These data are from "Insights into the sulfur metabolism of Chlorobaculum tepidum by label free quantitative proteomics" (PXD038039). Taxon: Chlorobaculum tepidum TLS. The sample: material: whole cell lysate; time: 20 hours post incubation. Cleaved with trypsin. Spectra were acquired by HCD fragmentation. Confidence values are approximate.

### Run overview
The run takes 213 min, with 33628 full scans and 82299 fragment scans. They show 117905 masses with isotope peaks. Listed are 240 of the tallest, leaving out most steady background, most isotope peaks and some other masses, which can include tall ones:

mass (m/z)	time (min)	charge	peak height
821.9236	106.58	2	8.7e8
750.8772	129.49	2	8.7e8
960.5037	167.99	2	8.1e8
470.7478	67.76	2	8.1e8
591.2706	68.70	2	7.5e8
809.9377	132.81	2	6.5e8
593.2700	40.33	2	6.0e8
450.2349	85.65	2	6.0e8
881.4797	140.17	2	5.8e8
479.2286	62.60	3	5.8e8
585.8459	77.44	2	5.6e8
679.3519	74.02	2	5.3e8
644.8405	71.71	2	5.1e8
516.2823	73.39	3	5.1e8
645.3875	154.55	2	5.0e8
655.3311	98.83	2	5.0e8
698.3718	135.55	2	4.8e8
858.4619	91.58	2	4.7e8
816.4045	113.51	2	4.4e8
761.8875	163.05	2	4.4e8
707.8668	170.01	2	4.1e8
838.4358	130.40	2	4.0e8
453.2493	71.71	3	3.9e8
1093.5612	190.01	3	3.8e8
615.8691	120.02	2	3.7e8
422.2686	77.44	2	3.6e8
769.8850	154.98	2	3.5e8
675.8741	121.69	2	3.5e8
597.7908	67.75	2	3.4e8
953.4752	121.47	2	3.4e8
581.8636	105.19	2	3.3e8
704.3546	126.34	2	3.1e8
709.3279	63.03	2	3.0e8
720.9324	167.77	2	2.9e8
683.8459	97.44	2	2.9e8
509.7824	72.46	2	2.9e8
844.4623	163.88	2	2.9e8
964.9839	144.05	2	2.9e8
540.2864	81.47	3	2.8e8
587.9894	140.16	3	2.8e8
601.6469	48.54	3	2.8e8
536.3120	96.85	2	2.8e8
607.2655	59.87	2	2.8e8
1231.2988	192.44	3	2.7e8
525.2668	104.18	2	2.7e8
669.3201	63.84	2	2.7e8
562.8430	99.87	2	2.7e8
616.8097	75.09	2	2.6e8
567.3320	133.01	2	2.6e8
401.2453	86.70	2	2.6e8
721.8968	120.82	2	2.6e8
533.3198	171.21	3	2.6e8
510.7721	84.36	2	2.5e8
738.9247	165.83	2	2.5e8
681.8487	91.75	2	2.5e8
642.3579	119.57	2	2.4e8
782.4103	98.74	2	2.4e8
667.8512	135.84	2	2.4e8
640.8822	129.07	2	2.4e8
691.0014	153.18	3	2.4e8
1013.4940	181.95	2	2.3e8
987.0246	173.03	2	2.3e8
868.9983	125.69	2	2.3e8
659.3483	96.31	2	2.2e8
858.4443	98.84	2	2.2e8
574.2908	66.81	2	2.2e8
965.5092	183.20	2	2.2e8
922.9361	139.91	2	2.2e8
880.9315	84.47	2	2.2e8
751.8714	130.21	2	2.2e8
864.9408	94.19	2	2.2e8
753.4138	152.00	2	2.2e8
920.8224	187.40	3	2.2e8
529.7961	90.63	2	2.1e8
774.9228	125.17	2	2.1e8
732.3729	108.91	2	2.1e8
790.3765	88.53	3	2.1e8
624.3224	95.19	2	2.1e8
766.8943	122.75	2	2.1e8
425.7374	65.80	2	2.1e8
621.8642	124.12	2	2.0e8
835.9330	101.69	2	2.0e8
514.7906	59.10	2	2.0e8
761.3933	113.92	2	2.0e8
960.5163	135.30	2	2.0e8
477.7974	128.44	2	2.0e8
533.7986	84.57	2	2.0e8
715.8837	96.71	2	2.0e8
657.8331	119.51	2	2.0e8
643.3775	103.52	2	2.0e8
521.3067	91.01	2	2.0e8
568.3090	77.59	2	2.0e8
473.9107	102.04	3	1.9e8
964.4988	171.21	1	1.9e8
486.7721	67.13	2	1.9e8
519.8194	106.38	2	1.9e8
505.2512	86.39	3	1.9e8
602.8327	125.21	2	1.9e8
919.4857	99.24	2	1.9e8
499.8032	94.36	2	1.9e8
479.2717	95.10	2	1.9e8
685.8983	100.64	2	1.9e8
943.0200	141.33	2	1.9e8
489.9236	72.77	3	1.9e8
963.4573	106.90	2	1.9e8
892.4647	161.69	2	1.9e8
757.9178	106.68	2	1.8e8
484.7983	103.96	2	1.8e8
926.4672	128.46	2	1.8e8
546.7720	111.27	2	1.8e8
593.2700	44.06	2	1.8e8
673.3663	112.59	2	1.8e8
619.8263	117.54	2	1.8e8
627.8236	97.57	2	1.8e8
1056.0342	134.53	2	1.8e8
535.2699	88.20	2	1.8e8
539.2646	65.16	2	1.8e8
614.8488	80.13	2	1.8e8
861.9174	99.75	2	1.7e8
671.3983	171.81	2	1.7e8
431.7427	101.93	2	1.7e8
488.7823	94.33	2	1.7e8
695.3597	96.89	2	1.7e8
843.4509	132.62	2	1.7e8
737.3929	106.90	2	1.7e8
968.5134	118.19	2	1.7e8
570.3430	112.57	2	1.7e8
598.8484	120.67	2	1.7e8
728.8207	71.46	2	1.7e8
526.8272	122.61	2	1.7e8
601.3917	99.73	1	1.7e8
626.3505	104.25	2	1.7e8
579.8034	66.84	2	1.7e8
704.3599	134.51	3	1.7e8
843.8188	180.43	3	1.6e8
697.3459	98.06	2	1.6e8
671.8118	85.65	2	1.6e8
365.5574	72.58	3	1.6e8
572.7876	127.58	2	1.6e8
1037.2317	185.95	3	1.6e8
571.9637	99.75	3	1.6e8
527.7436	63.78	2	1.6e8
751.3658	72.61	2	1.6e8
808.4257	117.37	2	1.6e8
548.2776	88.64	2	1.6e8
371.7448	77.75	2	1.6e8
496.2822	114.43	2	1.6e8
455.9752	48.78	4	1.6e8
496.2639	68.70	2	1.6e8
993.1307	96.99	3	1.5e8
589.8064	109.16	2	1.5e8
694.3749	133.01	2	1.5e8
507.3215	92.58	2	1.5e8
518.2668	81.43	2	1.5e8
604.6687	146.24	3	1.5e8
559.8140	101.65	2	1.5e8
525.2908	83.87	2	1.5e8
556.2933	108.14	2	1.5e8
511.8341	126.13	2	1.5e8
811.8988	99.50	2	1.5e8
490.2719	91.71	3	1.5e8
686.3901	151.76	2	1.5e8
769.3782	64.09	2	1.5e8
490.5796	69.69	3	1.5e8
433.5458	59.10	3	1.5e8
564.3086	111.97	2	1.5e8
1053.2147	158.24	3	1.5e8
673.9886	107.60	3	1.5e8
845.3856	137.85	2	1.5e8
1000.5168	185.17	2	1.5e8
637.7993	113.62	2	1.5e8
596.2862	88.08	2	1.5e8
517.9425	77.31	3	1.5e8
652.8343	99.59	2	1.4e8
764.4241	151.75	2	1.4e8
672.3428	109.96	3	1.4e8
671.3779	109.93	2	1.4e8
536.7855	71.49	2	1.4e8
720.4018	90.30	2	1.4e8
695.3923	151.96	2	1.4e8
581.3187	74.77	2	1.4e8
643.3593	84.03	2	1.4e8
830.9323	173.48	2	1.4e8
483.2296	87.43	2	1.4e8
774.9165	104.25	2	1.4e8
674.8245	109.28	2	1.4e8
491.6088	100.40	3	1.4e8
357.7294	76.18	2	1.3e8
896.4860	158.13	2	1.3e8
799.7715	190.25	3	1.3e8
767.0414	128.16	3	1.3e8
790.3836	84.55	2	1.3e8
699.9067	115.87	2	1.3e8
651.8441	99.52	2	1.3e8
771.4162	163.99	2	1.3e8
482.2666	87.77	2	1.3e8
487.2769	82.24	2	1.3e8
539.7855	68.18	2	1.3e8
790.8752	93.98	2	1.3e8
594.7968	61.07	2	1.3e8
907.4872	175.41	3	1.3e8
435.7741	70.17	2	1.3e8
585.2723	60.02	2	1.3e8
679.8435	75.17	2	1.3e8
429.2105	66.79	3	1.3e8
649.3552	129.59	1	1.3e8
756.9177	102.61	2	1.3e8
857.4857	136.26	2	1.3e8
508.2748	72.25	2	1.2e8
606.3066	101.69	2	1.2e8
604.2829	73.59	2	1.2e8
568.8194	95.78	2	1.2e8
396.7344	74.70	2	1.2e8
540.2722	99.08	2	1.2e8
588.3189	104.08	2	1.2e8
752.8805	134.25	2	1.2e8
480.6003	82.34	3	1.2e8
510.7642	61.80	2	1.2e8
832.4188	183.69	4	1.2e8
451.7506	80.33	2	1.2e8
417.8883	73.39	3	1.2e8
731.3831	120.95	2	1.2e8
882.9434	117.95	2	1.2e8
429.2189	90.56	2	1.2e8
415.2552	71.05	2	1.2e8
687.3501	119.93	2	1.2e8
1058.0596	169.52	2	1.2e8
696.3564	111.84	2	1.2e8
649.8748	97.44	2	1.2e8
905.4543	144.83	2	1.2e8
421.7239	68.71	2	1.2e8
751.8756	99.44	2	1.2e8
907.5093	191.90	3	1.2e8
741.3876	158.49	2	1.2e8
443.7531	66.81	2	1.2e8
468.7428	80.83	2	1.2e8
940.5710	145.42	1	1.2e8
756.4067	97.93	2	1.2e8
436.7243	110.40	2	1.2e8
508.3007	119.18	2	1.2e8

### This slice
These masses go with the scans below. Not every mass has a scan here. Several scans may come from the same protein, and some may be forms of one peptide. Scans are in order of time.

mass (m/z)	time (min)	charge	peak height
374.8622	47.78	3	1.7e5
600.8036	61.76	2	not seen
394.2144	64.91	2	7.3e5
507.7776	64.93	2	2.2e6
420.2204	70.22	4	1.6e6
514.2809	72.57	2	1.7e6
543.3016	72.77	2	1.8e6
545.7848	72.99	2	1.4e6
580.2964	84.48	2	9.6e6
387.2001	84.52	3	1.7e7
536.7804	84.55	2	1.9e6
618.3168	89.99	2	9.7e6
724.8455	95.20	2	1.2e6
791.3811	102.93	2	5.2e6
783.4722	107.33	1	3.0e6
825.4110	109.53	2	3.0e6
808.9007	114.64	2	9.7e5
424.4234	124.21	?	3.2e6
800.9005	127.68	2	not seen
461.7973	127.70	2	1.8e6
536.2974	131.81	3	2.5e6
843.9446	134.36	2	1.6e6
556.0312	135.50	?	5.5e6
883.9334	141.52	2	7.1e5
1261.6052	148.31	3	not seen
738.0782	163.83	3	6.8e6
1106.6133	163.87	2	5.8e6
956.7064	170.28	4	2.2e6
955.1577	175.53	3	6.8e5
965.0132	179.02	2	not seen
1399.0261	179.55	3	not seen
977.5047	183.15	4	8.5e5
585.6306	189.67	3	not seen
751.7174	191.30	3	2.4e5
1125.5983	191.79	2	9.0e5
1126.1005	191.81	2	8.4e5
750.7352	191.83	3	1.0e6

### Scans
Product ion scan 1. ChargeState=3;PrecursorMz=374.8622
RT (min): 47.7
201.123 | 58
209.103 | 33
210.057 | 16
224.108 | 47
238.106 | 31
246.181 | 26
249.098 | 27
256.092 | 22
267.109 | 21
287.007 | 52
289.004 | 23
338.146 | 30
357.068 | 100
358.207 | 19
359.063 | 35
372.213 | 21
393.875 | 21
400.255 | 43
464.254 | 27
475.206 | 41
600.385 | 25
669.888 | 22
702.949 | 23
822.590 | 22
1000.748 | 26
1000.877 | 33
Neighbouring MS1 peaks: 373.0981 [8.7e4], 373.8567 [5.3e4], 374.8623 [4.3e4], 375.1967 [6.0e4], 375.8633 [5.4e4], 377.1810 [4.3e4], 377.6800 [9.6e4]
Best match: AHEHALAM(ox)VK [99%]
Protein: CobN protein, putative (CT0418, Q8KFA9)
Peak labels: [(209.103, "b2+"), (238.106, "b4++"), (246.181, "y2+"), (338.146, "b3+"), (400.255, "y4-CH4SO+"), (464.254, "y4+"), (475.206, "b4+")]

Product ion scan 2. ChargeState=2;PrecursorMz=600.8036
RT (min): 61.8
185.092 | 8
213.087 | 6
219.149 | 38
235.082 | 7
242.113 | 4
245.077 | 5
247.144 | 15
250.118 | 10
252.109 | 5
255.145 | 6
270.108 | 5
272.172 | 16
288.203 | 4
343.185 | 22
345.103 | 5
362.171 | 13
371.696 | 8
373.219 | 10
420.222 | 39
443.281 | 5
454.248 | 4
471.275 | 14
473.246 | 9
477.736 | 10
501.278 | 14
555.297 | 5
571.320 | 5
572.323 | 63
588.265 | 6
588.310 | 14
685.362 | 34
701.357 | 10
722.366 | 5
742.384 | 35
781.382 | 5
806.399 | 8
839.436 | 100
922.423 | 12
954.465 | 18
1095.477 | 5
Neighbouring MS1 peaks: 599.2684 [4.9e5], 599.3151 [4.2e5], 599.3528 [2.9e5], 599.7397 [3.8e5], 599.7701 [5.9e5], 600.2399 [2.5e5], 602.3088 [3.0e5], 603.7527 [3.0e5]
Best match: FVDPGPSGAPTR [95%]
Protein: CobN protein, putative (CT0418, Q8KFA9)
Peak labels: [(185.092, "int. PS"), (213.087, "int. DP"), (219.149, "a2+"), (242.113, "int. GPS"), (247.144, "b2+"), (270.108, "int. DPG"), (343.185, "y7++"), (362.171, "b3+"), (371.696, "y8++"), (373.219, "y3+"), (420.222, "y9++"), (477.736, "y10++"), (501.278, "y5+"), (588.310, "y6+"), (685.362, "y7+"), (742.384, "y8+"), (839.436, "y9+"), (954.465, "y10+")]

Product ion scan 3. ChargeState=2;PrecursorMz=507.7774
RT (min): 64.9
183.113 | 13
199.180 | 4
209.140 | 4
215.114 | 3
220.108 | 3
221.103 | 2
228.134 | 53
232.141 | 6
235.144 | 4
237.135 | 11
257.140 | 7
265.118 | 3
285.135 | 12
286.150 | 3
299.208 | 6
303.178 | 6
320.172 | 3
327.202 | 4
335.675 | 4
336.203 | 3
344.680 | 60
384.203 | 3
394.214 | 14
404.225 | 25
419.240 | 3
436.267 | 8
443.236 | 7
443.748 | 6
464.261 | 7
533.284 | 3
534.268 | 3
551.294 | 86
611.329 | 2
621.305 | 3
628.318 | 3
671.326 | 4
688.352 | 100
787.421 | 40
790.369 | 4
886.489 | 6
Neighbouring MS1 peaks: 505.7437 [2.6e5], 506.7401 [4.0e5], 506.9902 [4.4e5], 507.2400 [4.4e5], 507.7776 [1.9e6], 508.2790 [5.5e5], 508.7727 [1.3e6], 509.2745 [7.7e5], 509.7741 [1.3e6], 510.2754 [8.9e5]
Best match: GAVVHFTAGR [99%]
Protein: N-acetylmuramoyl-L-alanine amidase (CT1225, Q8KD30)
Peak labels: [(209.140, "int. VH-CO"), (215.114, "y2-NH3+"), (228.134, "b3+"), (232.141, "y2+"), (237.135, "int. VH"), (257.140, "int. HF-CO"), (285.135, "int. HF"), (286.150, "y3-NH3+"), (299.208, "a4+"), (303.178, "y3+"), (327.202, "b4+"), (335.675, "y6-H2O++"), (336.203, "int. VVH"), (344.680, "y6++"), (384.203, "int. VHF"), (394.214, "y7++"), (404.225, "y4+"), (436.267, "a5+"), (443.748, "y8++"), (464.261, "b5+"), (533.284, "y5-H2O+"), (534.268, "y5-NH3+"), (551.294, "y5+"), (611.329, "b6+"), (671.326, "y6-NH3+"), (688.352, "y6+"), (787.421, "y7+"), (886.489, "y8+")]

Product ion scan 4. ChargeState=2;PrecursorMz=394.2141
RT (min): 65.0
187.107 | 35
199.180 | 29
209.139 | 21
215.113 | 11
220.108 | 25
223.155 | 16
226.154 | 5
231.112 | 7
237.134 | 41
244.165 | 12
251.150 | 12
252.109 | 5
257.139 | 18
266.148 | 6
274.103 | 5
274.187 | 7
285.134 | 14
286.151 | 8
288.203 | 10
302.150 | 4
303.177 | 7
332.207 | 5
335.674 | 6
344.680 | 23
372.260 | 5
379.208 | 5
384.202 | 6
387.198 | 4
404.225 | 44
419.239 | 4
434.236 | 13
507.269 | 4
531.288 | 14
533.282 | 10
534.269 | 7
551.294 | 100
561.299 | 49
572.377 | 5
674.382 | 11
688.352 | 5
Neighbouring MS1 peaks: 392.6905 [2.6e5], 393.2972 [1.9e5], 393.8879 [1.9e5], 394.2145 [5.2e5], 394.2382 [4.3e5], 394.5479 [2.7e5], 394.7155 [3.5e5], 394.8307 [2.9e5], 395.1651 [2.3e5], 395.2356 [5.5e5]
Against scan 3, this peptide measures about 227.13 Da lighter. The two peak together, so the shorter may have broken off the longer in the ion source. Recurring here: that scan's y3+, y4+, y5+, y6+ and y6++. Moved by the same mass: that scan's b5+ to 237.134 (b2+ here), b6+ to 384.202 (b3+ here).
Best match: VHFTAGR [95%]
Protein: N-acetylmuramoyl-L-alanine amidase (CT1225, Q8KD30)
Peak labels: [(209.139, "a2+"), (215.113, "y2-NH3+"), (237.134, "b2+"), (257.139, "int. HF-CO"), (285.134, "int. HF"), (286.151, "y3-NH3+"), (303.177, "y3+"), (335.674, "y6-H2O++"), (344.680, "y6++"), (384.202, "b3+"), (387.198, "y4-NH3+"), (404.225, "y4+"), (533.282, "y5-H2O+"), (534.269, "y5-NH3+"), (551.294, "y5+"), (688.352, "y6+")]

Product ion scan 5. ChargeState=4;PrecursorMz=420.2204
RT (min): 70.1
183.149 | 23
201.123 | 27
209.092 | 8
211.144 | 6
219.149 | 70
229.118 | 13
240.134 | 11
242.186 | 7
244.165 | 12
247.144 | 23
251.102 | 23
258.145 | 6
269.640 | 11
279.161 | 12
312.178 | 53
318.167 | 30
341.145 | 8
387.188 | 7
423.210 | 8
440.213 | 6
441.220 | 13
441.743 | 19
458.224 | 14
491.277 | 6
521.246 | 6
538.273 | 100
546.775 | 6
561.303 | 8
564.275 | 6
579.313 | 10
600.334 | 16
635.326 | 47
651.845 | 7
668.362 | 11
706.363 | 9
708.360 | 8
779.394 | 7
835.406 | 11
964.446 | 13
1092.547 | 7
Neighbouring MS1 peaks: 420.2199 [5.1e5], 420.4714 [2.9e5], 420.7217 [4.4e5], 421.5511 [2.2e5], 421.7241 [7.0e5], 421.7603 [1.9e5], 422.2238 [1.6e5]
Best match: FVEPIKEEAPPEHR [99%]
Protein: Phospho-N-acetylmuramoyl-pentapeptide-transferase (mraY, Q8KGD1)
Peak labels: [(183.149, "int. PI-CO"), (201.123, "int. VE-CO"), (211.144, "int. PI"), (219.149, "a2+"), (229.118, "int. VE"), (240.134, "int. KE-H2O"), (242.186, "int. IK"), (247.144, "b2+"), (258.145, "int. KE"), (269.640, "y4++"), (312.178, "y2+"), (318.167, "y5++"), (387.188, "int. KEE"), (423.210, "y3-H2O+"), (441.220, "y3+"), (458.224, "int. KEEA"), (521.246, "y4-NH3+"), (538.273, "y4+"), (546.775, "y9++"), (635.326, "y5+"), (651.845, "y11++"), (668.362, "int. PIKEEA"), (706.363, "y6+"), (835.406, "y7+"), (964.446, "y8+"), (1092.547, "y9+")]

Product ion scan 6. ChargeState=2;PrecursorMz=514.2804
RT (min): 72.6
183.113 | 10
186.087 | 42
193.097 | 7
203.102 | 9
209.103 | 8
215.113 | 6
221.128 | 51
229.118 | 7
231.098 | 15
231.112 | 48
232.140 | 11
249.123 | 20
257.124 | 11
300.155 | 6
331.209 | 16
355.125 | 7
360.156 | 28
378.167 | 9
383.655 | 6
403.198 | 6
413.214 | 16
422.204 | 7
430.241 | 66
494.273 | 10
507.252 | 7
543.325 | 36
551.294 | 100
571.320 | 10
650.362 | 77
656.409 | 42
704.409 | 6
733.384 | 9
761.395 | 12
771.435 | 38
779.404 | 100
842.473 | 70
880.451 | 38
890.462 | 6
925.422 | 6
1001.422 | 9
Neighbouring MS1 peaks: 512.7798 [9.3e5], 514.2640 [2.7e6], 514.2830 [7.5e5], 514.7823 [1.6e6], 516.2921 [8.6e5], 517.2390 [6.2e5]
Best match: GQADILPTGR [99%]
Protein: CobN protein, putative (CT0418, Q8KFA9)
Peak labels: [(186.087, "b2+"), (215.113, "y2-NH3+"), (229.118, "int. DI"), (232.140, "y2+"), (257.124, "b3+"), (300.155, "int. ADI"), (355.125, "b4-NH3+"), (413.214, "y4-NH3+"), (430.241, "y4+"), (543.325, "y5+"), (656.409, "y6+"), (771.435, "y7+"), (842.473, "y8+")]
Further peaks fit a co-eluting peptide: FTEVGYVGR, 2+, precursor 514.26. Ions: b2+ 249.123, y3+ 331.209, b3+ 378.167, y4+ 494.273, y5+ 551.294, y6+ 650.362, y7+ 779.404, y8+ 880.451

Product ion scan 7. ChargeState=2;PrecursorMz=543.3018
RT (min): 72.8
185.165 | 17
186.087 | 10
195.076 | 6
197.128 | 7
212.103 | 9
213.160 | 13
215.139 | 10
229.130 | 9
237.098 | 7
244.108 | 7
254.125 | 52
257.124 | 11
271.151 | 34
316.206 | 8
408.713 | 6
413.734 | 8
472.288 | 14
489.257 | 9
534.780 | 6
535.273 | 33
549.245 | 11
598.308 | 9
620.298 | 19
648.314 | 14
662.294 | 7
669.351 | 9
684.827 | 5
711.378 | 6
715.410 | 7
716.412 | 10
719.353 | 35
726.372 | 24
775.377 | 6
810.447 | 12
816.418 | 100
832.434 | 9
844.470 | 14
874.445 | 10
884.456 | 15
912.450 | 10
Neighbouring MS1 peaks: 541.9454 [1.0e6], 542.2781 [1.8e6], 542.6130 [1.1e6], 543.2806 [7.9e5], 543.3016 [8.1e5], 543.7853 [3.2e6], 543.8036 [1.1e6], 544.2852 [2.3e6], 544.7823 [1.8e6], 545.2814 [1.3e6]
Best match: LEQGSVPSLR [90%]
Protein: CobN protein, putative (CT0418, Q8KFA9)
Peak labels: [(215.139, "a2+"), (472.288, "y4+"), (534.780, "precursor-NH3++"), (711.378, "b7+"), (715.410, "y7+")]
Further peaks fit a co-eluting peptide: NRPVMAGWR, 2+, precursor 543.78. Ions: b2+ 271.151, y4+ 489.257, y5+ 620.298, b6+ 669.351, b7+ 726.372, y7+ 816.418, b8+ 912.450

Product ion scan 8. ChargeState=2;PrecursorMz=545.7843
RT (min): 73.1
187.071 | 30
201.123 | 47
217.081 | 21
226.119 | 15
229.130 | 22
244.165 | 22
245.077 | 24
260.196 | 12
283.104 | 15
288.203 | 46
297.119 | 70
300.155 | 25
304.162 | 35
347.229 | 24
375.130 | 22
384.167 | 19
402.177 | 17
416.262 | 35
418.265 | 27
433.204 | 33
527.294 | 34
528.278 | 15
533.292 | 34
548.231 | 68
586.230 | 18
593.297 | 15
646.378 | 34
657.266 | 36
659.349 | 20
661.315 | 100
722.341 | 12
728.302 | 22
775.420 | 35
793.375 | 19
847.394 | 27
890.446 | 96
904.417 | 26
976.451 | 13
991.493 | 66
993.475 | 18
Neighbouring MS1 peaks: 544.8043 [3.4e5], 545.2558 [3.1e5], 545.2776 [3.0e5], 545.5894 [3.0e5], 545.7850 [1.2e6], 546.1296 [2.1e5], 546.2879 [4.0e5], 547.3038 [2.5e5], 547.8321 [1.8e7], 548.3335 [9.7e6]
Best match: VTDEIDASLK [99%]
Protein: CobN protein, putative (CT0418, Q8KFA9)
Peak labels: [(201.123, "b2+"), (260.196, "y2+"), (300.155, "int. IDA"), (347.229, "y3+"), (418.265, "y4+"), (533.292, "y5+"), (646.378, "y6+"), (775.420, "y7+"), (890.446, "y8+"), (991.493, "y9+")]

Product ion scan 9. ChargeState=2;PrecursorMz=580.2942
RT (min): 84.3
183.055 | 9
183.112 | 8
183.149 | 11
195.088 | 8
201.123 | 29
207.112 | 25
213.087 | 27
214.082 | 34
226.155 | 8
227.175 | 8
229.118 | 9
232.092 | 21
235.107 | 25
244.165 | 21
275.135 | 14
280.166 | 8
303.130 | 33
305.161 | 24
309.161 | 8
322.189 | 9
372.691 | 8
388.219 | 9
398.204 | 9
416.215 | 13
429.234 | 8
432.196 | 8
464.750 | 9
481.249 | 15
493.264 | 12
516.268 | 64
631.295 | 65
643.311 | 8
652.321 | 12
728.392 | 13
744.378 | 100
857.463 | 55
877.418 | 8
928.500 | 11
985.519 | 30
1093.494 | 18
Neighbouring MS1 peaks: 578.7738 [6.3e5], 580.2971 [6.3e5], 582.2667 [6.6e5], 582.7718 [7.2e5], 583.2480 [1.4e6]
Best match: SSGALLDGHFR [99%]
Protein: Orotate phosphoribosyltransferase (pyrE, Q8KG85)
Peak labels: [(195.088, "int. GH"), (201.123, "int. LD-CO"), (214.082, "b3-H2O+"), (227.175, "int. LL"), (229.118, "int. LD"), (232.092, "b3+"), (275.135, "a4+"), (303.130, "b4+"), (305.161, "y2-NH3+"), (322.189, "y2+"), (372.691, "y6++"), (388.219, "a5+"), (398.204, "b5-H2O+"), (416.215, "b5+"), (429.234, "y7++"), (464.750, "y8++"), (493.264, "y9++"), (516.268, "y4+"), (631.295, "y5+"), (744.378, "y6+"), (857.463, "y7+"), (928.500, "y8+"), (985.519, "y9+")]

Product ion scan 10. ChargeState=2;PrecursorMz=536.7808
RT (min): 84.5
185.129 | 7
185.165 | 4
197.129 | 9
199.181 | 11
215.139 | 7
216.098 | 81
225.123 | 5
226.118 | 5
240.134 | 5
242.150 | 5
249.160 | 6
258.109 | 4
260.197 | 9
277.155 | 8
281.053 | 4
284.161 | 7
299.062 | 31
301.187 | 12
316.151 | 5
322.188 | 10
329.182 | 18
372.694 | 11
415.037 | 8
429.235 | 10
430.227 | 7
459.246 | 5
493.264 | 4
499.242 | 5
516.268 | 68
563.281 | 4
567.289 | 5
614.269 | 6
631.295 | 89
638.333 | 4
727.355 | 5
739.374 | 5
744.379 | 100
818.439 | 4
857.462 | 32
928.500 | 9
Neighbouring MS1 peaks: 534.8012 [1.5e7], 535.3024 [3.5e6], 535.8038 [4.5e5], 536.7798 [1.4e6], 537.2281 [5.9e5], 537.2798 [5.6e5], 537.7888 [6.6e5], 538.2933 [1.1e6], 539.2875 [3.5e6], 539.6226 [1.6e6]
Relative to scan 9, the neutral mass is about 87.03 Da lighter. The peaks in common include that scan's y4+, y5+, y6+, y6++, y7+, y7++, y8+ and y9++. Moved by the same mass: scan 9's b4+ to 216.098 (b3+ here), b5+ to 329.182 (b4+ here).
Best match: SGALLDGHFR [99%]
Protein: Orotate phosphoribosyltransferase (pyrE, Q8KG85)
Peak labels: [(185.129, "int. AL"), (216.098, "b3+"), (242.150, "int. GAL"), (301.187, "a4+"), (316.151, "y5++"), (322.188, "y2+"), (329.182, "b4+"), (372.694, "y6++"), (429.235, "y7++"), (459.246, "y3+"), (493.264, "y9++"), (499.242, "y4-NH3+"), (516.268, "y4+"), (614.269, "y5-NH3+"), (631.295, "y5+"), (727.355, "y6-NH3+"), (744.379, "y6+"), (857.462, "y7+"), (928.500, "y8+")]

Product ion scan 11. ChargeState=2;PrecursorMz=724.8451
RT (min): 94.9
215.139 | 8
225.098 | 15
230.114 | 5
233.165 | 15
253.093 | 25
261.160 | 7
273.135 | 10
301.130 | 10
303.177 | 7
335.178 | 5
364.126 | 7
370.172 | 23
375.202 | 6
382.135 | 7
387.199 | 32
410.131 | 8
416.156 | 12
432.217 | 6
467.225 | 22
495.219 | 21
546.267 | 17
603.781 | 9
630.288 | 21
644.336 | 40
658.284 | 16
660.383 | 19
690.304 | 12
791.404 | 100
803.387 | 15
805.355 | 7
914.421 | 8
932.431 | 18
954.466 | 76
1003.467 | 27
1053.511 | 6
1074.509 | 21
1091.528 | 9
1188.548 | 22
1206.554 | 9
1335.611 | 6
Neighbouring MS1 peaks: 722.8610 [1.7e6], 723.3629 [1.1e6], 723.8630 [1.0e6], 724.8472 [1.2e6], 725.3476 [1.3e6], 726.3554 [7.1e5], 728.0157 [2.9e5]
Best match: KNDPGGSLSMSMPK [60%]; alternatively none of these [40%]
Protein: N-acetylmuramoyl-L-alanine amidase (CT1225, Q8KD30), if the peptide is right
Peak labels: [(495.219, "b5-NH3+"), (546.267, "y11++"), (603.781, "y12++"), (1091.528, "y11+"), (1188.548, "y12-H2O+"), (1206.554, "y12+")]
Further peaks fit a co-eluting peptide: LFNAAEIEEEQR, 2+, precursor 724.85. Ions: b2+ 261.160, y2+ 303.177, b3+ 375.202, y5+ 690.304, y6+ 803.387, y7+ 932.431, y8+ 1003.467, y9+ 1074.509

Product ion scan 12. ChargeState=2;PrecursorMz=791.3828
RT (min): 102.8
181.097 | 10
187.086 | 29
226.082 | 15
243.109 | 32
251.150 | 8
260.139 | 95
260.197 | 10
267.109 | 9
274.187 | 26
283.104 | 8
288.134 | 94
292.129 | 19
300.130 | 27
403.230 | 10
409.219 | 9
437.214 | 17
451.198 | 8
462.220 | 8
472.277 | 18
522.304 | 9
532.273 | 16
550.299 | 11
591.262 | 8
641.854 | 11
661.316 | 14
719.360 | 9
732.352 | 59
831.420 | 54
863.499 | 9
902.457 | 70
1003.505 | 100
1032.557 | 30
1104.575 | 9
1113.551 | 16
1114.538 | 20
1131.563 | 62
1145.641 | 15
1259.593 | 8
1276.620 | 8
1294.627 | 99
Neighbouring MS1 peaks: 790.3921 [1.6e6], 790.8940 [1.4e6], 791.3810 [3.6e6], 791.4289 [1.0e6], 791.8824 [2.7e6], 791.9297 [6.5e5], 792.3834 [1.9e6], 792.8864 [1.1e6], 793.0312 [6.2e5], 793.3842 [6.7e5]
Best match: TWYQTAVAEEEVR [99%]
Protein: N-acetylmuramoyl-L-alanine amidase (CT1225, Q8KD30)
Peak labels: [(260.139, "a2+"), (274.187, "y2+"), (288.134, "b2+"), (292.129, "int. YQ"), (403.230, "y3+"), (451.198, "b3+"), (532.273, "y4+"), (661.316, "y5+"), (732.352, "y6+"), (831.420, "y7+"), (902.457, "y8+"), (1003.505, "y9+"), (1113.551, "y10-H2O+"), (1114.538, "y10-NH3+"), (1131.563, "y10+"), (1276.620, "y11-H2O+"), (1294.627, "y11+")]

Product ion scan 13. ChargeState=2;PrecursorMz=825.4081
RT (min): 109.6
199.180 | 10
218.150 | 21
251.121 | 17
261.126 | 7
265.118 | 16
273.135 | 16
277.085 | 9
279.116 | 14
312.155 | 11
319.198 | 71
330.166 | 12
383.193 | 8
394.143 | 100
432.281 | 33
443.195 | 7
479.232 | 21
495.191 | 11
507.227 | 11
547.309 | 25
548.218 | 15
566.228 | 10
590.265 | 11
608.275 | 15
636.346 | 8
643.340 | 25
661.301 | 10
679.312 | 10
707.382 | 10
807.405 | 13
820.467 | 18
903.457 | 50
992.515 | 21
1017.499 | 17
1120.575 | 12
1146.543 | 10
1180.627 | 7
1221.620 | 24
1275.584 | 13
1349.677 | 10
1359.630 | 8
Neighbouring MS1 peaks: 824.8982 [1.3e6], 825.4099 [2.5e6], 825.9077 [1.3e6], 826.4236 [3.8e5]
Best match: NWQTQGDLAANYIR [99%]
Protein: CobN protein, putative (CT0418, Q8KFA9)
Peak labels: [(273.135, "a2+"), (636.346, "y5+"), (707.382, "y6+"), (820.467, "y7+"), (992.515, "y9+"), (1120.575, "y10+"), (1221.620, "y11+"), (1349.677, "y12+")]
Further peaks fit a co-eluting peptide: ILM(ox)EENPYPELER, 2+, precursor 824.90. Ions: y5+ 643.340, y7+ 903.457, y8+ 1017.499, y9+ 1146.543, y10+ 1275.584

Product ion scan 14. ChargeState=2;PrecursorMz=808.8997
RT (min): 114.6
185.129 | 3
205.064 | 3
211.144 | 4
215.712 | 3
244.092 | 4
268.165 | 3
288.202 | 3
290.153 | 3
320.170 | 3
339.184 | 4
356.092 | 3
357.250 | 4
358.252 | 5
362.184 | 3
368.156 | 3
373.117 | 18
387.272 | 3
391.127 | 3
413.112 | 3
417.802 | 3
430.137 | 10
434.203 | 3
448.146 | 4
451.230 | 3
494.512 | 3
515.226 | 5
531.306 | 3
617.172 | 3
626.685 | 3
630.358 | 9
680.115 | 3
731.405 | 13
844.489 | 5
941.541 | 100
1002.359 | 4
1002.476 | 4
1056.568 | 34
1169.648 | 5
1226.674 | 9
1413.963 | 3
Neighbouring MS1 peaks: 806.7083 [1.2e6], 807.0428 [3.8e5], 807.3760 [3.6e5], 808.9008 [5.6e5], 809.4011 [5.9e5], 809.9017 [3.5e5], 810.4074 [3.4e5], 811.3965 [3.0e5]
Best match: ENM(ox)GIDPLTGGEVLR [99%]
Protein: CobN protein, putative (CT0418, Q8KFA9)
Peak labels: [(205.064, "int. M(ox)G"), (211.144, "int. PL"), (244.092, "b2+"), (288.202, "y2+"), (373.117, "b3-H2O+"), (387.272, "y3+"), (391.127, "b3+"), (430.137, "b4-H2O+"), (448.146, "b4+"), (630.358, "y6+"), (731.405, "y7+"), (844.489, "y8+"), (941.541, "y9+"), (1056.568, "y10+"), (1169.648, "y11+"), (1226.674, "y12+")]

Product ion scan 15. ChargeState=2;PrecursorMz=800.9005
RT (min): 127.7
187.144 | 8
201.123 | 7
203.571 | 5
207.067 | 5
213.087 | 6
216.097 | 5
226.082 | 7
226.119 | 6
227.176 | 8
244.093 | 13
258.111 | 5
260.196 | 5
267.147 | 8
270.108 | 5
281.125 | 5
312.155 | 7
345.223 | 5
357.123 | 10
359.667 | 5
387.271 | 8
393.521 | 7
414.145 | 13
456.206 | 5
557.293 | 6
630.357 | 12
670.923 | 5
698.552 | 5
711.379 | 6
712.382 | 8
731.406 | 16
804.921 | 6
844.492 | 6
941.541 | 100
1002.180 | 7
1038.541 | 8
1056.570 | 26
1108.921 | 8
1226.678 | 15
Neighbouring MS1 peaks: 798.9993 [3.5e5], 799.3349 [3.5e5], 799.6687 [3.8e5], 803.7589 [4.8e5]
Compared with scan 14, this peptide measures about 16.00 Da lighter. Recurring here: that scan's b2+, y3+, y6+, y7+, y8+, y9+, y10+ and y12+.
Best match: ENMGIDPLTGGEVLR [99%]
Protein: CobN protein, putative (CT0418, Q8KFA9)
Peak labels: [(213.087, "int. DP"), (216.097, "a2+"), (226.082, "b2-H2O+"), (244.093, "b2+"), (357.123, "b3-H2O+"), (387.271, "y3+"), (414.145, "b4-H2O+"), (630.357, "y6+"), (731.406, "y7+"), (844.492, "y8+"), (941.541, "y9+"), (1056.570, "y10+"), (1226.678, "y12+")]

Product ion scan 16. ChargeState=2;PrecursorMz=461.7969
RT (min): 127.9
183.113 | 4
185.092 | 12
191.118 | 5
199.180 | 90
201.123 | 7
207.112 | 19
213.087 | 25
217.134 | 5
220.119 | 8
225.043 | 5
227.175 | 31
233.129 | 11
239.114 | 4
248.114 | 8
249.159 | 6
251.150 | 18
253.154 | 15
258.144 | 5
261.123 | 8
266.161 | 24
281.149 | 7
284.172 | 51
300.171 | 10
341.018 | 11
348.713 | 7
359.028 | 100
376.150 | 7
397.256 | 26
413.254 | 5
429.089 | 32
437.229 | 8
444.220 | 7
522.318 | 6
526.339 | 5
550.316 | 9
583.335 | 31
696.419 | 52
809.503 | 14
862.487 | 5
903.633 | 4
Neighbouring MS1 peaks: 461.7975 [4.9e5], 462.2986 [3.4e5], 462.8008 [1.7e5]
Best match: LLLWLHK [99%]
Protein: N-acetylmuramoyl-L-alanine amidase (CT1225, Q8KD30)
Peak labels: [(199.180, "a2+"), (227.175, "b2+"), (251.150, "int. LH"), (266.161, "y2-H2O+"), (284.172, "y2+"), (300.171, "int. LW"), (348.713, "y5++"), (397.256, "y3+"), (413.254, "int. LLW"), (437.229, "int. WLH"), (526.339, "b4+"), (550.316, "int. LWLH"), (583.335, "y4+"), (696.419, "y5+"), (809.503, "y6+")]

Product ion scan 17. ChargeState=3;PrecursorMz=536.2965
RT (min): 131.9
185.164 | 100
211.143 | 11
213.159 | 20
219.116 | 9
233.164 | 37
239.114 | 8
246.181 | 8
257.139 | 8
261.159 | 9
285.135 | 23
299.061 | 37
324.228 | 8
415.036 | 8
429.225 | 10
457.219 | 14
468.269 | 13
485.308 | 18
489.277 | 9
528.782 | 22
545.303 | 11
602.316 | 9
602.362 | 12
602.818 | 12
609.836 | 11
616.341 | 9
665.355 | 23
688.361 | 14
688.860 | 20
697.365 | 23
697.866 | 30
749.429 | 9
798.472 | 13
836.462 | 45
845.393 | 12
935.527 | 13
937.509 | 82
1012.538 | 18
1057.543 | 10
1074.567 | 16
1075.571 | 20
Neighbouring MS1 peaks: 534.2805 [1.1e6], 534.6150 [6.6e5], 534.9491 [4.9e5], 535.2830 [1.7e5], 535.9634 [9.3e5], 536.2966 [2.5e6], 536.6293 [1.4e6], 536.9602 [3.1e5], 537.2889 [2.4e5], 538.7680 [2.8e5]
Best match: LFQPWHEALPAAVK [90%]
Protein: CobN protein, putative (CT0418, Q8KFA9)
Peak labels: [(233.164, "a2+"), (246.181, "y2+"), (261.159, "b2+"), (468.269, "y9++"), (485.308, "y5+"), (609.836, "y11++"), (665.355, "y12-NH3++"), (798.472, "y8+"), (935.527, "y9+")]
Further peaks fit a co-eluting peptide: LVTAFHTSFLNTVR, 3+, precursor 535.96. Ions: b2+ 213.159, y4+ 489.277, y5+ 602.362, y6+ 749.429, y7+ 836.462, y8+ 937.509, y9+ 1074.567

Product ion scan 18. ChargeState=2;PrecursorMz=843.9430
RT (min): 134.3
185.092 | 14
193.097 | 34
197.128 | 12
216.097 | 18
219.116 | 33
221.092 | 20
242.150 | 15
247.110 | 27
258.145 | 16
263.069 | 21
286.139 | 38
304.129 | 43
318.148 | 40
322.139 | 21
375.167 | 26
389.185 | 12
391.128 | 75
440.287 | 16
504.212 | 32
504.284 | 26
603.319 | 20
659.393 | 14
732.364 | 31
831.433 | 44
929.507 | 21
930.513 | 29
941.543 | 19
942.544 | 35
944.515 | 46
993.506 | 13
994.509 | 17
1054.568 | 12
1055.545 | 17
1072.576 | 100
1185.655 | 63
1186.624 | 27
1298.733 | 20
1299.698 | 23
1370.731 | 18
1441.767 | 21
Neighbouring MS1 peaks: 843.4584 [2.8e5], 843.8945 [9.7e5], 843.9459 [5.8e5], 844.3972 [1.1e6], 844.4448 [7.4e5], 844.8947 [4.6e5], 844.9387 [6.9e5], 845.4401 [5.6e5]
Best match: M(ox)VAALDEPLESNLLR [90%]
Protein: CobN protein, putative (CT0418, Q8KFA9)
Peak labels: [(219.116, "a2+"), (247.110, "b2+"), (318.148, "b3+"), (389.185, "b4+"), (941.543, "y8+")]

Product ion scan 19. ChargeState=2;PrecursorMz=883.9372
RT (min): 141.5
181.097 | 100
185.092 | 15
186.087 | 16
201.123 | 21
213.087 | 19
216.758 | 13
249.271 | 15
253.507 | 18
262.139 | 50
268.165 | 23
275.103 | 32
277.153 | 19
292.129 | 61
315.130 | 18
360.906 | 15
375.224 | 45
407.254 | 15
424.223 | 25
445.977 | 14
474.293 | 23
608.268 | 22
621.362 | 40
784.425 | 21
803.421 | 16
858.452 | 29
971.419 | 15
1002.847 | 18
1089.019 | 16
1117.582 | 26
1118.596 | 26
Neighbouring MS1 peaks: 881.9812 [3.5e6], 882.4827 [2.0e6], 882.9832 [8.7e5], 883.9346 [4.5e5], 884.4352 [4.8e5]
Best match: YQTEQGYLYFVIDK [99%]
Protein: N-acetylmuramoyl-L-alanine amidase (CT1225, Q8KD30)
Peak labels: [(262.139, "y2+"), (275.103, "b2-NH3+"), (292.129, "b2+"), (315.130, "int. EQG"), (375.224, "y3+"), (424.223, "int. LYF"), (474.293, "y4+"), (621.362, "y5+"), (784.425, "y6+"), (1117.582, "y9+")]

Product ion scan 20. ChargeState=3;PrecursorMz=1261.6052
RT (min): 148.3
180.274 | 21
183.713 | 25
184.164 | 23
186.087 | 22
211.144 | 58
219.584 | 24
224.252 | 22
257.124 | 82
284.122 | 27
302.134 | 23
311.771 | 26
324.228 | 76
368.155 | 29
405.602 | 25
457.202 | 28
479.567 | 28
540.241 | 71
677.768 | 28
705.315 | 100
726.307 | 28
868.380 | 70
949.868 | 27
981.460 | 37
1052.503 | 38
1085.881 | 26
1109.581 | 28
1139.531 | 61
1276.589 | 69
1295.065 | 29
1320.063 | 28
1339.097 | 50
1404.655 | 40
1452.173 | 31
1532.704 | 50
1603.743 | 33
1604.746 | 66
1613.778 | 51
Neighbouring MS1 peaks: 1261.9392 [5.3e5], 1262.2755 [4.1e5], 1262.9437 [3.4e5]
Best match: EAGQATPLILISAGGGDDEAAELAQQHSALYGTEAGDR [90%]
Protein: CobN protein, putative (CT0418, Q8KFA9)
Peak labels: [(186.087, "int. GQ"), (211.144, "int. PL"), (257.124, "int. QQ"), (284.122, "int. TEA-H2O"), (302.134, "int. TEA"), (324.228, "int. PLI"), (368.155, "b4-H2O+"), (457.202, "b5+"), (540.241, "b6-H2O+"), (705.315, "y7+"), (868.380, "y8+"), (981.460, "y9+"), (1052.503, "y10+"), (1139.531, "y11+"), (1276.589, "y12+"), (1295.065, "y26++"), (1404.655, "y13+"), (1532.704, "y14+"), (1603.743, "y15+")]

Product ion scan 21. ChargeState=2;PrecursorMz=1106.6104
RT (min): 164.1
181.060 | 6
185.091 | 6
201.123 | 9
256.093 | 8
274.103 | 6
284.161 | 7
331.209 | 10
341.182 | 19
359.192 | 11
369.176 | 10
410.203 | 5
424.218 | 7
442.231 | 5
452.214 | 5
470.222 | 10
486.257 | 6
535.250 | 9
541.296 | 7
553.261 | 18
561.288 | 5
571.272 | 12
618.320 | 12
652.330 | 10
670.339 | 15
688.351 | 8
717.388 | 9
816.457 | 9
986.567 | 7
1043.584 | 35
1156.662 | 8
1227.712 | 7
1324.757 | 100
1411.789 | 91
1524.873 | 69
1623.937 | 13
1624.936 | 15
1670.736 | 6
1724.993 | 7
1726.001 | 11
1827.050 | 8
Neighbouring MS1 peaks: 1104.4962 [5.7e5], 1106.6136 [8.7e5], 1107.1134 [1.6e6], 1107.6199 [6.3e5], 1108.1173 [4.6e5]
Best match: ESGITTVISPAIGGIVVGTEVGR [99%]
Protein: Orotate phosphoribosyltransferase (pyrE, Q8KG85)
Peak labels: [(185.091, "int. SP"), (201.123, "int. TV"), (256.093, "b3-H2O+"), (274.103, "b3+"), (331.209, "y3+"), (359.192, "int. SGIT"), (369.176, "b4-H2O+"), (470.222, "b5-H2O+"), (571.272, "b6-H2O+"), (618.320, "y6+"), (670.339, "b7-H2O+"), (688.351, "b7+"), (717.388, "y7+"), (816.457, "y8+"), (986.567, "y10+"), (1043.584, "y11+"), (1156.662, "y12+"), (1227.712, "y13+"), (1324.757, "y14+"), (1411.789, "y15+"), (1524.873, "y16+"), (1623.937, "y17+"), (1624.936, "y17+ isotope"), (1724.993, "y18+"), (1726.001, "y18+ isotope")]

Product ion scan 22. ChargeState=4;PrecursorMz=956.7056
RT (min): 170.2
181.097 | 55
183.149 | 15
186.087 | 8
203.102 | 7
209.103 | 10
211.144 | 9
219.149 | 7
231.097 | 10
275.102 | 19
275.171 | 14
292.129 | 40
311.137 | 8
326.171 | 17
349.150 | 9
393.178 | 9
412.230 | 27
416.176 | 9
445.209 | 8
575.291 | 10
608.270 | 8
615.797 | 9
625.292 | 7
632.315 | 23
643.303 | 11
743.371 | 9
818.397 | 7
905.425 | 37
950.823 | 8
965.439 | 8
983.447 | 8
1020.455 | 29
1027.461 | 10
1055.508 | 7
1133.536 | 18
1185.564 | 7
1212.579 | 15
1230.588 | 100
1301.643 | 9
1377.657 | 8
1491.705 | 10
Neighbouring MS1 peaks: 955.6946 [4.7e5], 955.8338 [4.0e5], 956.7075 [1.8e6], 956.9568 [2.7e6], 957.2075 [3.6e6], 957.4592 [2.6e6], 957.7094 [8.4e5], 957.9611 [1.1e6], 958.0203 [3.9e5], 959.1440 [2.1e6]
Best match: YQTEQGYLYFVIDKDGNIGQNFPLDSWGYHAGK [90%]
Protein: N-acetylmuramoyl-L-alanine amidase (CT1225, Q8KD30)
Peak labels: [(183.149, "int. PL-CO"), (186.087, "int. QG"), (203.102, "int. TE-CO"), (209.103, "int. HA"), (211.144, "int. PL"), (231.097, "int. TE"), (275.102, "b2-NH3+"), (275.171, "y3+"), (292.129, "b2+"), (311.137, "int. YF"), (326.171, "int. PLD"), (349.150, "int. QGY"), (393.178, "b3+"), (412.230, "y4+"), (416.176, "int. TEQG"), (575.291, "y5+"), (615.797, "y11++"), (632.315, "y6+"), (818.397, "y7+"), (905.425, "y8+"), (965.439, "b8-H2O+"), (983.447, "b8+"), (1020.455, "y9+"), (1133.536, "y10+"), (1212.579, "y11-H2O+"), (1230.588, "y11+"), (1377.657, "y12+"), (1491.705, "y13+")]

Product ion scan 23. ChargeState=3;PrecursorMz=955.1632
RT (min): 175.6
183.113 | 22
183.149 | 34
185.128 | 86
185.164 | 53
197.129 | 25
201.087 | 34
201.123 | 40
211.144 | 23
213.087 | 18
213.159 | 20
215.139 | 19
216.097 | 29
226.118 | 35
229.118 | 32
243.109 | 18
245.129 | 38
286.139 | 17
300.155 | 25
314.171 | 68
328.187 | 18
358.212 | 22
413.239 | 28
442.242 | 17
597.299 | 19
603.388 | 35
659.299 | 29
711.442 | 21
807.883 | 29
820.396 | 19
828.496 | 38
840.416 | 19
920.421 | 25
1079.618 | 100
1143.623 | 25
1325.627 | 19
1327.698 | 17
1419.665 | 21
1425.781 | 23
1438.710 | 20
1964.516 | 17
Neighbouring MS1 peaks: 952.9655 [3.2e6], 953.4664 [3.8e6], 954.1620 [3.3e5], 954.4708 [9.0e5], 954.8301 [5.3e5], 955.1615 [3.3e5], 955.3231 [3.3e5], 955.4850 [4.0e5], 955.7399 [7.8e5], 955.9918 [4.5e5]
Best match: LDVLRPM(ox)IWDAVLAADLDKDTGYTR [90%]
Protein: CobN protein, putative (CT0418, Q8KFA9)
Peak labels: [(201.123, "a2+"), (229.118, "b2+"), (328.187, "b3+"), (597.299, "y5+"), (840.416, "y7+"), (1325.627, "y12+"), (1425.781, "b12+"), (1438.710, "y13+")]

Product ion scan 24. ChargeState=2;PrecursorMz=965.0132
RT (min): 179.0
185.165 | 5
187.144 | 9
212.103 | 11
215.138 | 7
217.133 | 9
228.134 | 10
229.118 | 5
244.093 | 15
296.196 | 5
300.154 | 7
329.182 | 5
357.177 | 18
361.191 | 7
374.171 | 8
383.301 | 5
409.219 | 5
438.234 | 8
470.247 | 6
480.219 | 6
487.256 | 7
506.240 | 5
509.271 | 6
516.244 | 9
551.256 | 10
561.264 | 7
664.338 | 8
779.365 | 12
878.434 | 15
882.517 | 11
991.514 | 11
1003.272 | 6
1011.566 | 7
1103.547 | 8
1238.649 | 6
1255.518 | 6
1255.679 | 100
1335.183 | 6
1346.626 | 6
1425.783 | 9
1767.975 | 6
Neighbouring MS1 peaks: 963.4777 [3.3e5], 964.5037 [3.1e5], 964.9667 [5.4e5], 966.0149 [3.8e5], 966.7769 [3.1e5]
Best match: no reliable match

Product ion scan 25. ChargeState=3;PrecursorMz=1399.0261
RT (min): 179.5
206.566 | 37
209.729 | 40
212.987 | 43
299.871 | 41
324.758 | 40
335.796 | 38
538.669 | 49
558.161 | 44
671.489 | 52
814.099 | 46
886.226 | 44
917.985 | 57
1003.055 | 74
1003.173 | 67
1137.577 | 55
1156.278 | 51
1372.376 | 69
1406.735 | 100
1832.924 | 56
Best match: unknown

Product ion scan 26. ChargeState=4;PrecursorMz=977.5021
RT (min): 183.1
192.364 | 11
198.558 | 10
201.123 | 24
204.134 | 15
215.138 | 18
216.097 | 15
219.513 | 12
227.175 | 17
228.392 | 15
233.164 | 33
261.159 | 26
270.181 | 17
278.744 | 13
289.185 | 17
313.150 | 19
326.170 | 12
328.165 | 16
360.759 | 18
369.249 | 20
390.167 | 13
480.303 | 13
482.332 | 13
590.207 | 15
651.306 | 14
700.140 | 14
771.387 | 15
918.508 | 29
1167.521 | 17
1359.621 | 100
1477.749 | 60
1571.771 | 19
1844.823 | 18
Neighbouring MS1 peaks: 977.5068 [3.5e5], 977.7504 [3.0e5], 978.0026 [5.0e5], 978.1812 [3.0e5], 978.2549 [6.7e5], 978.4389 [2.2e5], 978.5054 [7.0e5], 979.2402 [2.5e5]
Best match: no confident match

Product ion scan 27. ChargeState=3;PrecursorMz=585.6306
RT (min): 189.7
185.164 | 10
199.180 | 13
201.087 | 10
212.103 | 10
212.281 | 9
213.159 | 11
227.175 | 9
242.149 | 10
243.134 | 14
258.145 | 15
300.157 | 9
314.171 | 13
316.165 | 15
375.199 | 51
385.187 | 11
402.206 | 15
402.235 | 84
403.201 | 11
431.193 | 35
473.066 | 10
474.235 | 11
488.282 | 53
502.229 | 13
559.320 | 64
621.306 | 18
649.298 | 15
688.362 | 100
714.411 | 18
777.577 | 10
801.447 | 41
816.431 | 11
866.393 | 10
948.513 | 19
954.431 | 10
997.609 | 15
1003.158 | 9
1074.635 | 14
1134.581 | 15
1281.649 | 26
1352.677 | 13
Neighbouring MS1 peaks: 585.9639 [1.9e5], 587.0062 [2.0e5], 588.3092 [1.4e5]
Best match: ASFPAFDAFLEALAER [99%]
Protein: CobN protein, putative (CT0418, Q8KFA9)
Peak labels: [(201.087, "int. EA"), (243.134, "int. LE"), (314.171, "int. LEA"), (316.165, "int. FPA"), (375.199, "y3+"), (385.187, "b4-H2O+"), (403.201, "b4+"), (431.193, "int. PAFD"), (474.235, "b5+"), (488.282, "y4+"), (502.229, "int. PAFDA"), (559.320, "y5+"), (621.306, "b6+"), (649.298, "int. PAFDAF"), (688.362, "y6+"), (801.447, "y7+"), (948.513, "y8+"), (954.431, "b9+"), (1134.581, "y10+"), (1281.649, "y11+"), (1352.677, "y12+")]

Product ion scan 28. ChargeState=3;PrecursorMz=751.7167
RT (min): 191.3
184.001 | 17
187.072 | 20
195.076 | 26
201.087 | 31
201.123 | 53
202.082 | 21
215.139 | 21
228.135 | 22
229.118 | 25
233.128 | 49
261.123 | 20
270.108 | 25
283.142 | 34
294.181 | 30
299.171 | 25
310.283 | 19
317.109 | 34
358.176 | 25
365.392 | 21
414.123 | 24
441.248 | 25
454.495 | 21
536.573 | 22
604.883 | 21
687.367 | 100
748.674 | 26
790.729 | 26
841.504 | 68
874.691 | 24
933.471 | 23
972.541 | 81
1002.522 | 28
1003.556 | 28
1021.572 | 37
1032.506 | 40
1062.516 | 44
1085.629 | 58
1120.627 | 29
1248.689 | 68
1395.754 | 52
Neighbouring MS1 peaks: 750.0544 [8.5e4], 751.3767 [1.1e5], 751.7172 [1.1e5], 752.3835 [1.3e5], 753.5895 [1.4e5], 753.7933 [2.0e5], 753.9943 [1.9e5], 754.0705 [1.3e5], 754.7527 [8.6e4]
Best match: SGGDDLAEIFYLMGVRPVWK [90%]
Protein: CobN protein, putative (CT0418, Q8KFA9)
Peak labels: [(202.082, "b3+"), (317.109, "b4+"), (414.123, "b5-H2O+"), (841.504, "y7+"), (972.541, "y8+"), (1085.629, "y9+"), (1248.689, "y10+"), (1395.754, "y11+")]

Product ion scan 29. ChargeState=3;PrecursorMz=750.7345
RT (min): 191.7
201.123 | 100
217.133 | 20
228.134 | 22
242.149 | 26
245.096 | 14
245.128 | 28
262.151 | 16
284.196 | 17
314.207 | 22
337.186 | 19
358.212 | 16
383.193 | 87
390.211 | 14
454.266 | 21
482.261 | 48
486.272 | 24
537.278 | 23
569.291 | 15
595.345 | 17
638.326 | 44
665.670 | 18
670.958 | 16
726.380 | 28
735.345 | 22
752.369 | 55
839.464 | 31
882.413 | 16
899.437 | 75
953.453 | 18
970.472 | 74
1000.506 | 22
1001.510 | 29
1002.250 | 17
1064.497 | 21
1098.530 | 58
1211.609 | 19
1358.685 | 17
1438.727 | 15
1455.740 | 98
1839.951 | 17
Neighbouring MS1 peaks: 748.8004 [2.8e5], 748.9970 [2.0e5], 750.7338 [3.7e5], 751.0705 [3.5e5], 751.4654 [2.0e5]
Best match: SILPGLDVPFLQAFNTFQSR [99%]
Protein: CobN protein, putative (CT0418, Q8KFA9)
Peak labels: [(201.123, "b2+"), (217.133, "int. PF-CO"), (242.149, "int. LQ"), (245.128, "int. PF"), (262.151, "y2+"), (314.207, "b3+"), (358.212, "int. PFL"), (383.193, "int. PGLD"), (390.211, "y3+"), (482.261, "int. PGLDV"), (486.272, "int. PFLQ"), (537.278, "y4+"), (638.326, "y5+"), (735.345, "y6-NH3+"), (752.369, "y6+"), (882.413, "y7-NH3+"), (899.437, "y7+"), (953.453, "y8-NH3+"), (970.472, "y8+"), (1098.530, "y9+"), (1211.609, "y10+"), (1358.685, "y11+"), (1455.740, "y12+"), (1839.951, "y16+")]

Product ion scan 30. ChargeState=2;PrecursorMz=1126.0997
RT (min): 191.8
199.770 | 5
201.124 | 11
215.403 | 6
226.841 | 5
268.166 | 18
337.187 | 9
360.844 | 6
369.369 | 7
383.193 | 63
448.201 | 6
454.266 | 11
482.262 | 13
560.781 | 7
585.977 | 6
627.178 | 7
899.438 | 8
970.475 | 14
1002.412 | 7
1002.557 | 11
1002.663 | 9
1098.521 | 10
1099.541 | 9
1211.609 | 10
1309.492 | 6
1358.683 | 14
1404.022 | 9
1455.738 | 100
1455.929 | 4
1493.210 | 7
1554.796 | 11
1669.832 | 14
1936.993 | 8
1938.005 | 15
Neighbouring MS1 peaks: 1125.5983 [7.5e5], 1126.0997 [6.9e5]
Best match: SILPGLDVPFLQAFNTFQSR isolated at M+1 [99%]
Protein: CobN protein, putative (CT0418, Q8KFA9)
Peak labels: [(201.124, "b2+"), (268.166, "int. LPG"), (383.193, "int. PGLD"), (482.262, "int. PGLDV"), (899.438, "y7+"), (970.475, "y8+"), (1098.521, "y9+"), (1211.609, "y10+"), (1358.683, "y11+"), (1455.738, "y12+"), (1554.796, "y13+"), (1669.832, "y14+"), (1936.993, "y17+"), (1938.005, "y17+ isotope")]

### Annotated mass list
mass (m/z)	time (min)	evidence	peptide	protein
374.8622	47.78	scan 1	AHEHALAM(ox)VK	CobN protein, putative (Q8KFA9)
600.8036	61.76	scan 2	FVDPGPSGAPTR	CobN protein, putative (Q8KFA9)
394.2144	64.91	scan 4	VHFTAGR	N-acetylmuramoyl-L-alanine amidase (Q8KD30)
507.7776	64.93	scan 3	GAVVHFTAGR	N-acetylmuramoyl-L-alanine amidase (Q8KD30)
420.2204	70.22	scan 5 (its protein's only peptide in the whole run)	FVEPIKEEAPPEHR	mraY (rests on one peptide)
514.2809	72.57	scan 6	GQADILPTGR	CobN protein, putative (Q8KFA9)
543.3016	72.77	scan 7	LEQGSVPSLR	CobN protein, putative (Q8KFA9)
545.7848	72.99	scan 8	VTDEIDASLK	CobN protein, putative (Q8KFA9)
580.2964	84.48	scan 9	SSGALLDGHFR	pyrE
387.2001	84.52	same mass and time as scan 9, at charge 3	SSGALLDGHFR	pyrE
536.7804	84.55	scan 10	SGALLDGHFR	pyrE
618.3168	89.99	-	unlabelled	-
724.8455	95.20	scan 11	KNDPGGSLSMSMPK (uncertain)	N-acetylmuramoyl-L-alanine amidase (Q8KD30), if the peptide is right
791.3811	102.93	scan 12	TWYQTAVAEEEVR	N-acetylmuramoyl-L-alanine amidase (Q8KD30)
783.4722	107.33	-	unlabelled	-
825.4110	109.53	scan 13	NWQTQGDLAANYIR	CobN protein, putative (Q8KFA9)
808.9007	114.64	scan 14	ENM(ox)GIDPLTGGEVLR	CobN protein, putative (Q8KFA9)
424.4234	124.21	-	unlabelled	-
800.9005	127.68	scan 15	ENMGIDPLTGGEVLR	CobN protein, putative (Q8KFA9)
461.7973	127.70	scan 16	LLLWLHK	N-acetylmuramoyl-L-alanine amidase (Q8KD30)
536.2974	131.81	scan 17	LFQPWHEALPAAVK	CobN protein, putative (Q8KFA9)
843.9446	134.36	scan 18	M(ox)VAALDEPLESNLLR	CobN protein, putative (Q8KFA9)
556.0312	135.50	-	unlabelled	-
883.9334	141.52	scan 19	YQTEQGYLYFVIDK	N-acetylmuramoyl-L-alanine amidase (Q8KD30)
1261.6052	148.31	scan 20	EAGQATPLILISAGGGDDEAAELAQQHSALYGTEAGDR	CobN protein, putative (Q8KFA9)
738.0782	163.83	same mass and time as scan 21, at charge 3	ESGITTVISPAIGGIVVGTEVGR	pyrE
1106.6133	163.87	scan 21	ESGITTVISPAIGGIVVGTEVGR	pyrE
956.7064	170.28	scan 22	YQTEQGYLYFVIDKDGNIGQNFPLDSWGYHAGK	N-acetylmuramoyl-L-alanine amidase (Q8KD30)
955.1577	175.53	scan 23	LDVLRPM(ox)IWDAVLAADLDKDTGYTR	CobN protein, putative (Q8KFA9)
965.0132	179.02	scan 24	unlabelled	-
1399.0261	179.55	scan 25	unlabelled	-
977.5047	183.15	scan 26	unlabelled	-
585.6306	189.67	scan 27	ASFPAFDAFLEALAER	CobN protein, putative (Q8KFA9)
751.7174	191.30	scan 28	SGGDDLAEIFYLMGVRPVWK	CobN protein, putative (Q8KFA9)
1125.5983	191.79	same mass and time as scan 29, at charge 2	SILPGLDVPFLQAFNTFQSR	CobN protein, putative (Q8KFA9)
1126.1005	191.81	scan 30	SILPGLDVPFLQAFNTFQSR isolated at M+1	CobN protein, putative (Q8KFA9)
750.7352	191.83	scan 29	SILPGLDVPFLQAFNTFQSR	CobN protein, putative (Q8KFA9)

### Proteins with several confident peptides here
- Scans 1, 2, 6, 7, 8, 13, 14, 15, 17, 18, 20, 23, 27, 28, 29 and 30: 14 peptides of CobN protein, putative (CT0418, Q8KFA9). These scans cover residues 71-86, 88-125, 279-298, 335-349, 462-475, 646-670, 722-731, 768-777, 822-831, 837-858, 911-930, 979-993 and 1041-1054 of its 1259 residues.
- Scans 3, 4, 12, 16, 19 and 22: 6 peptides of N-acetylmuramoyl-L-alanine amidase (CT1225, Q8KD30). These scans cover residues 82-91, 101-133, 167-179 and 207-213 of its 258 residues. Scan 11 may belong here too.
- Scans 9, 10 and 21: 3 peptides of Orotate phosphoribosyltransferase (pyrE, Q8KG85). These scans cover residues 4-14 and 50-72 of its 185 residues.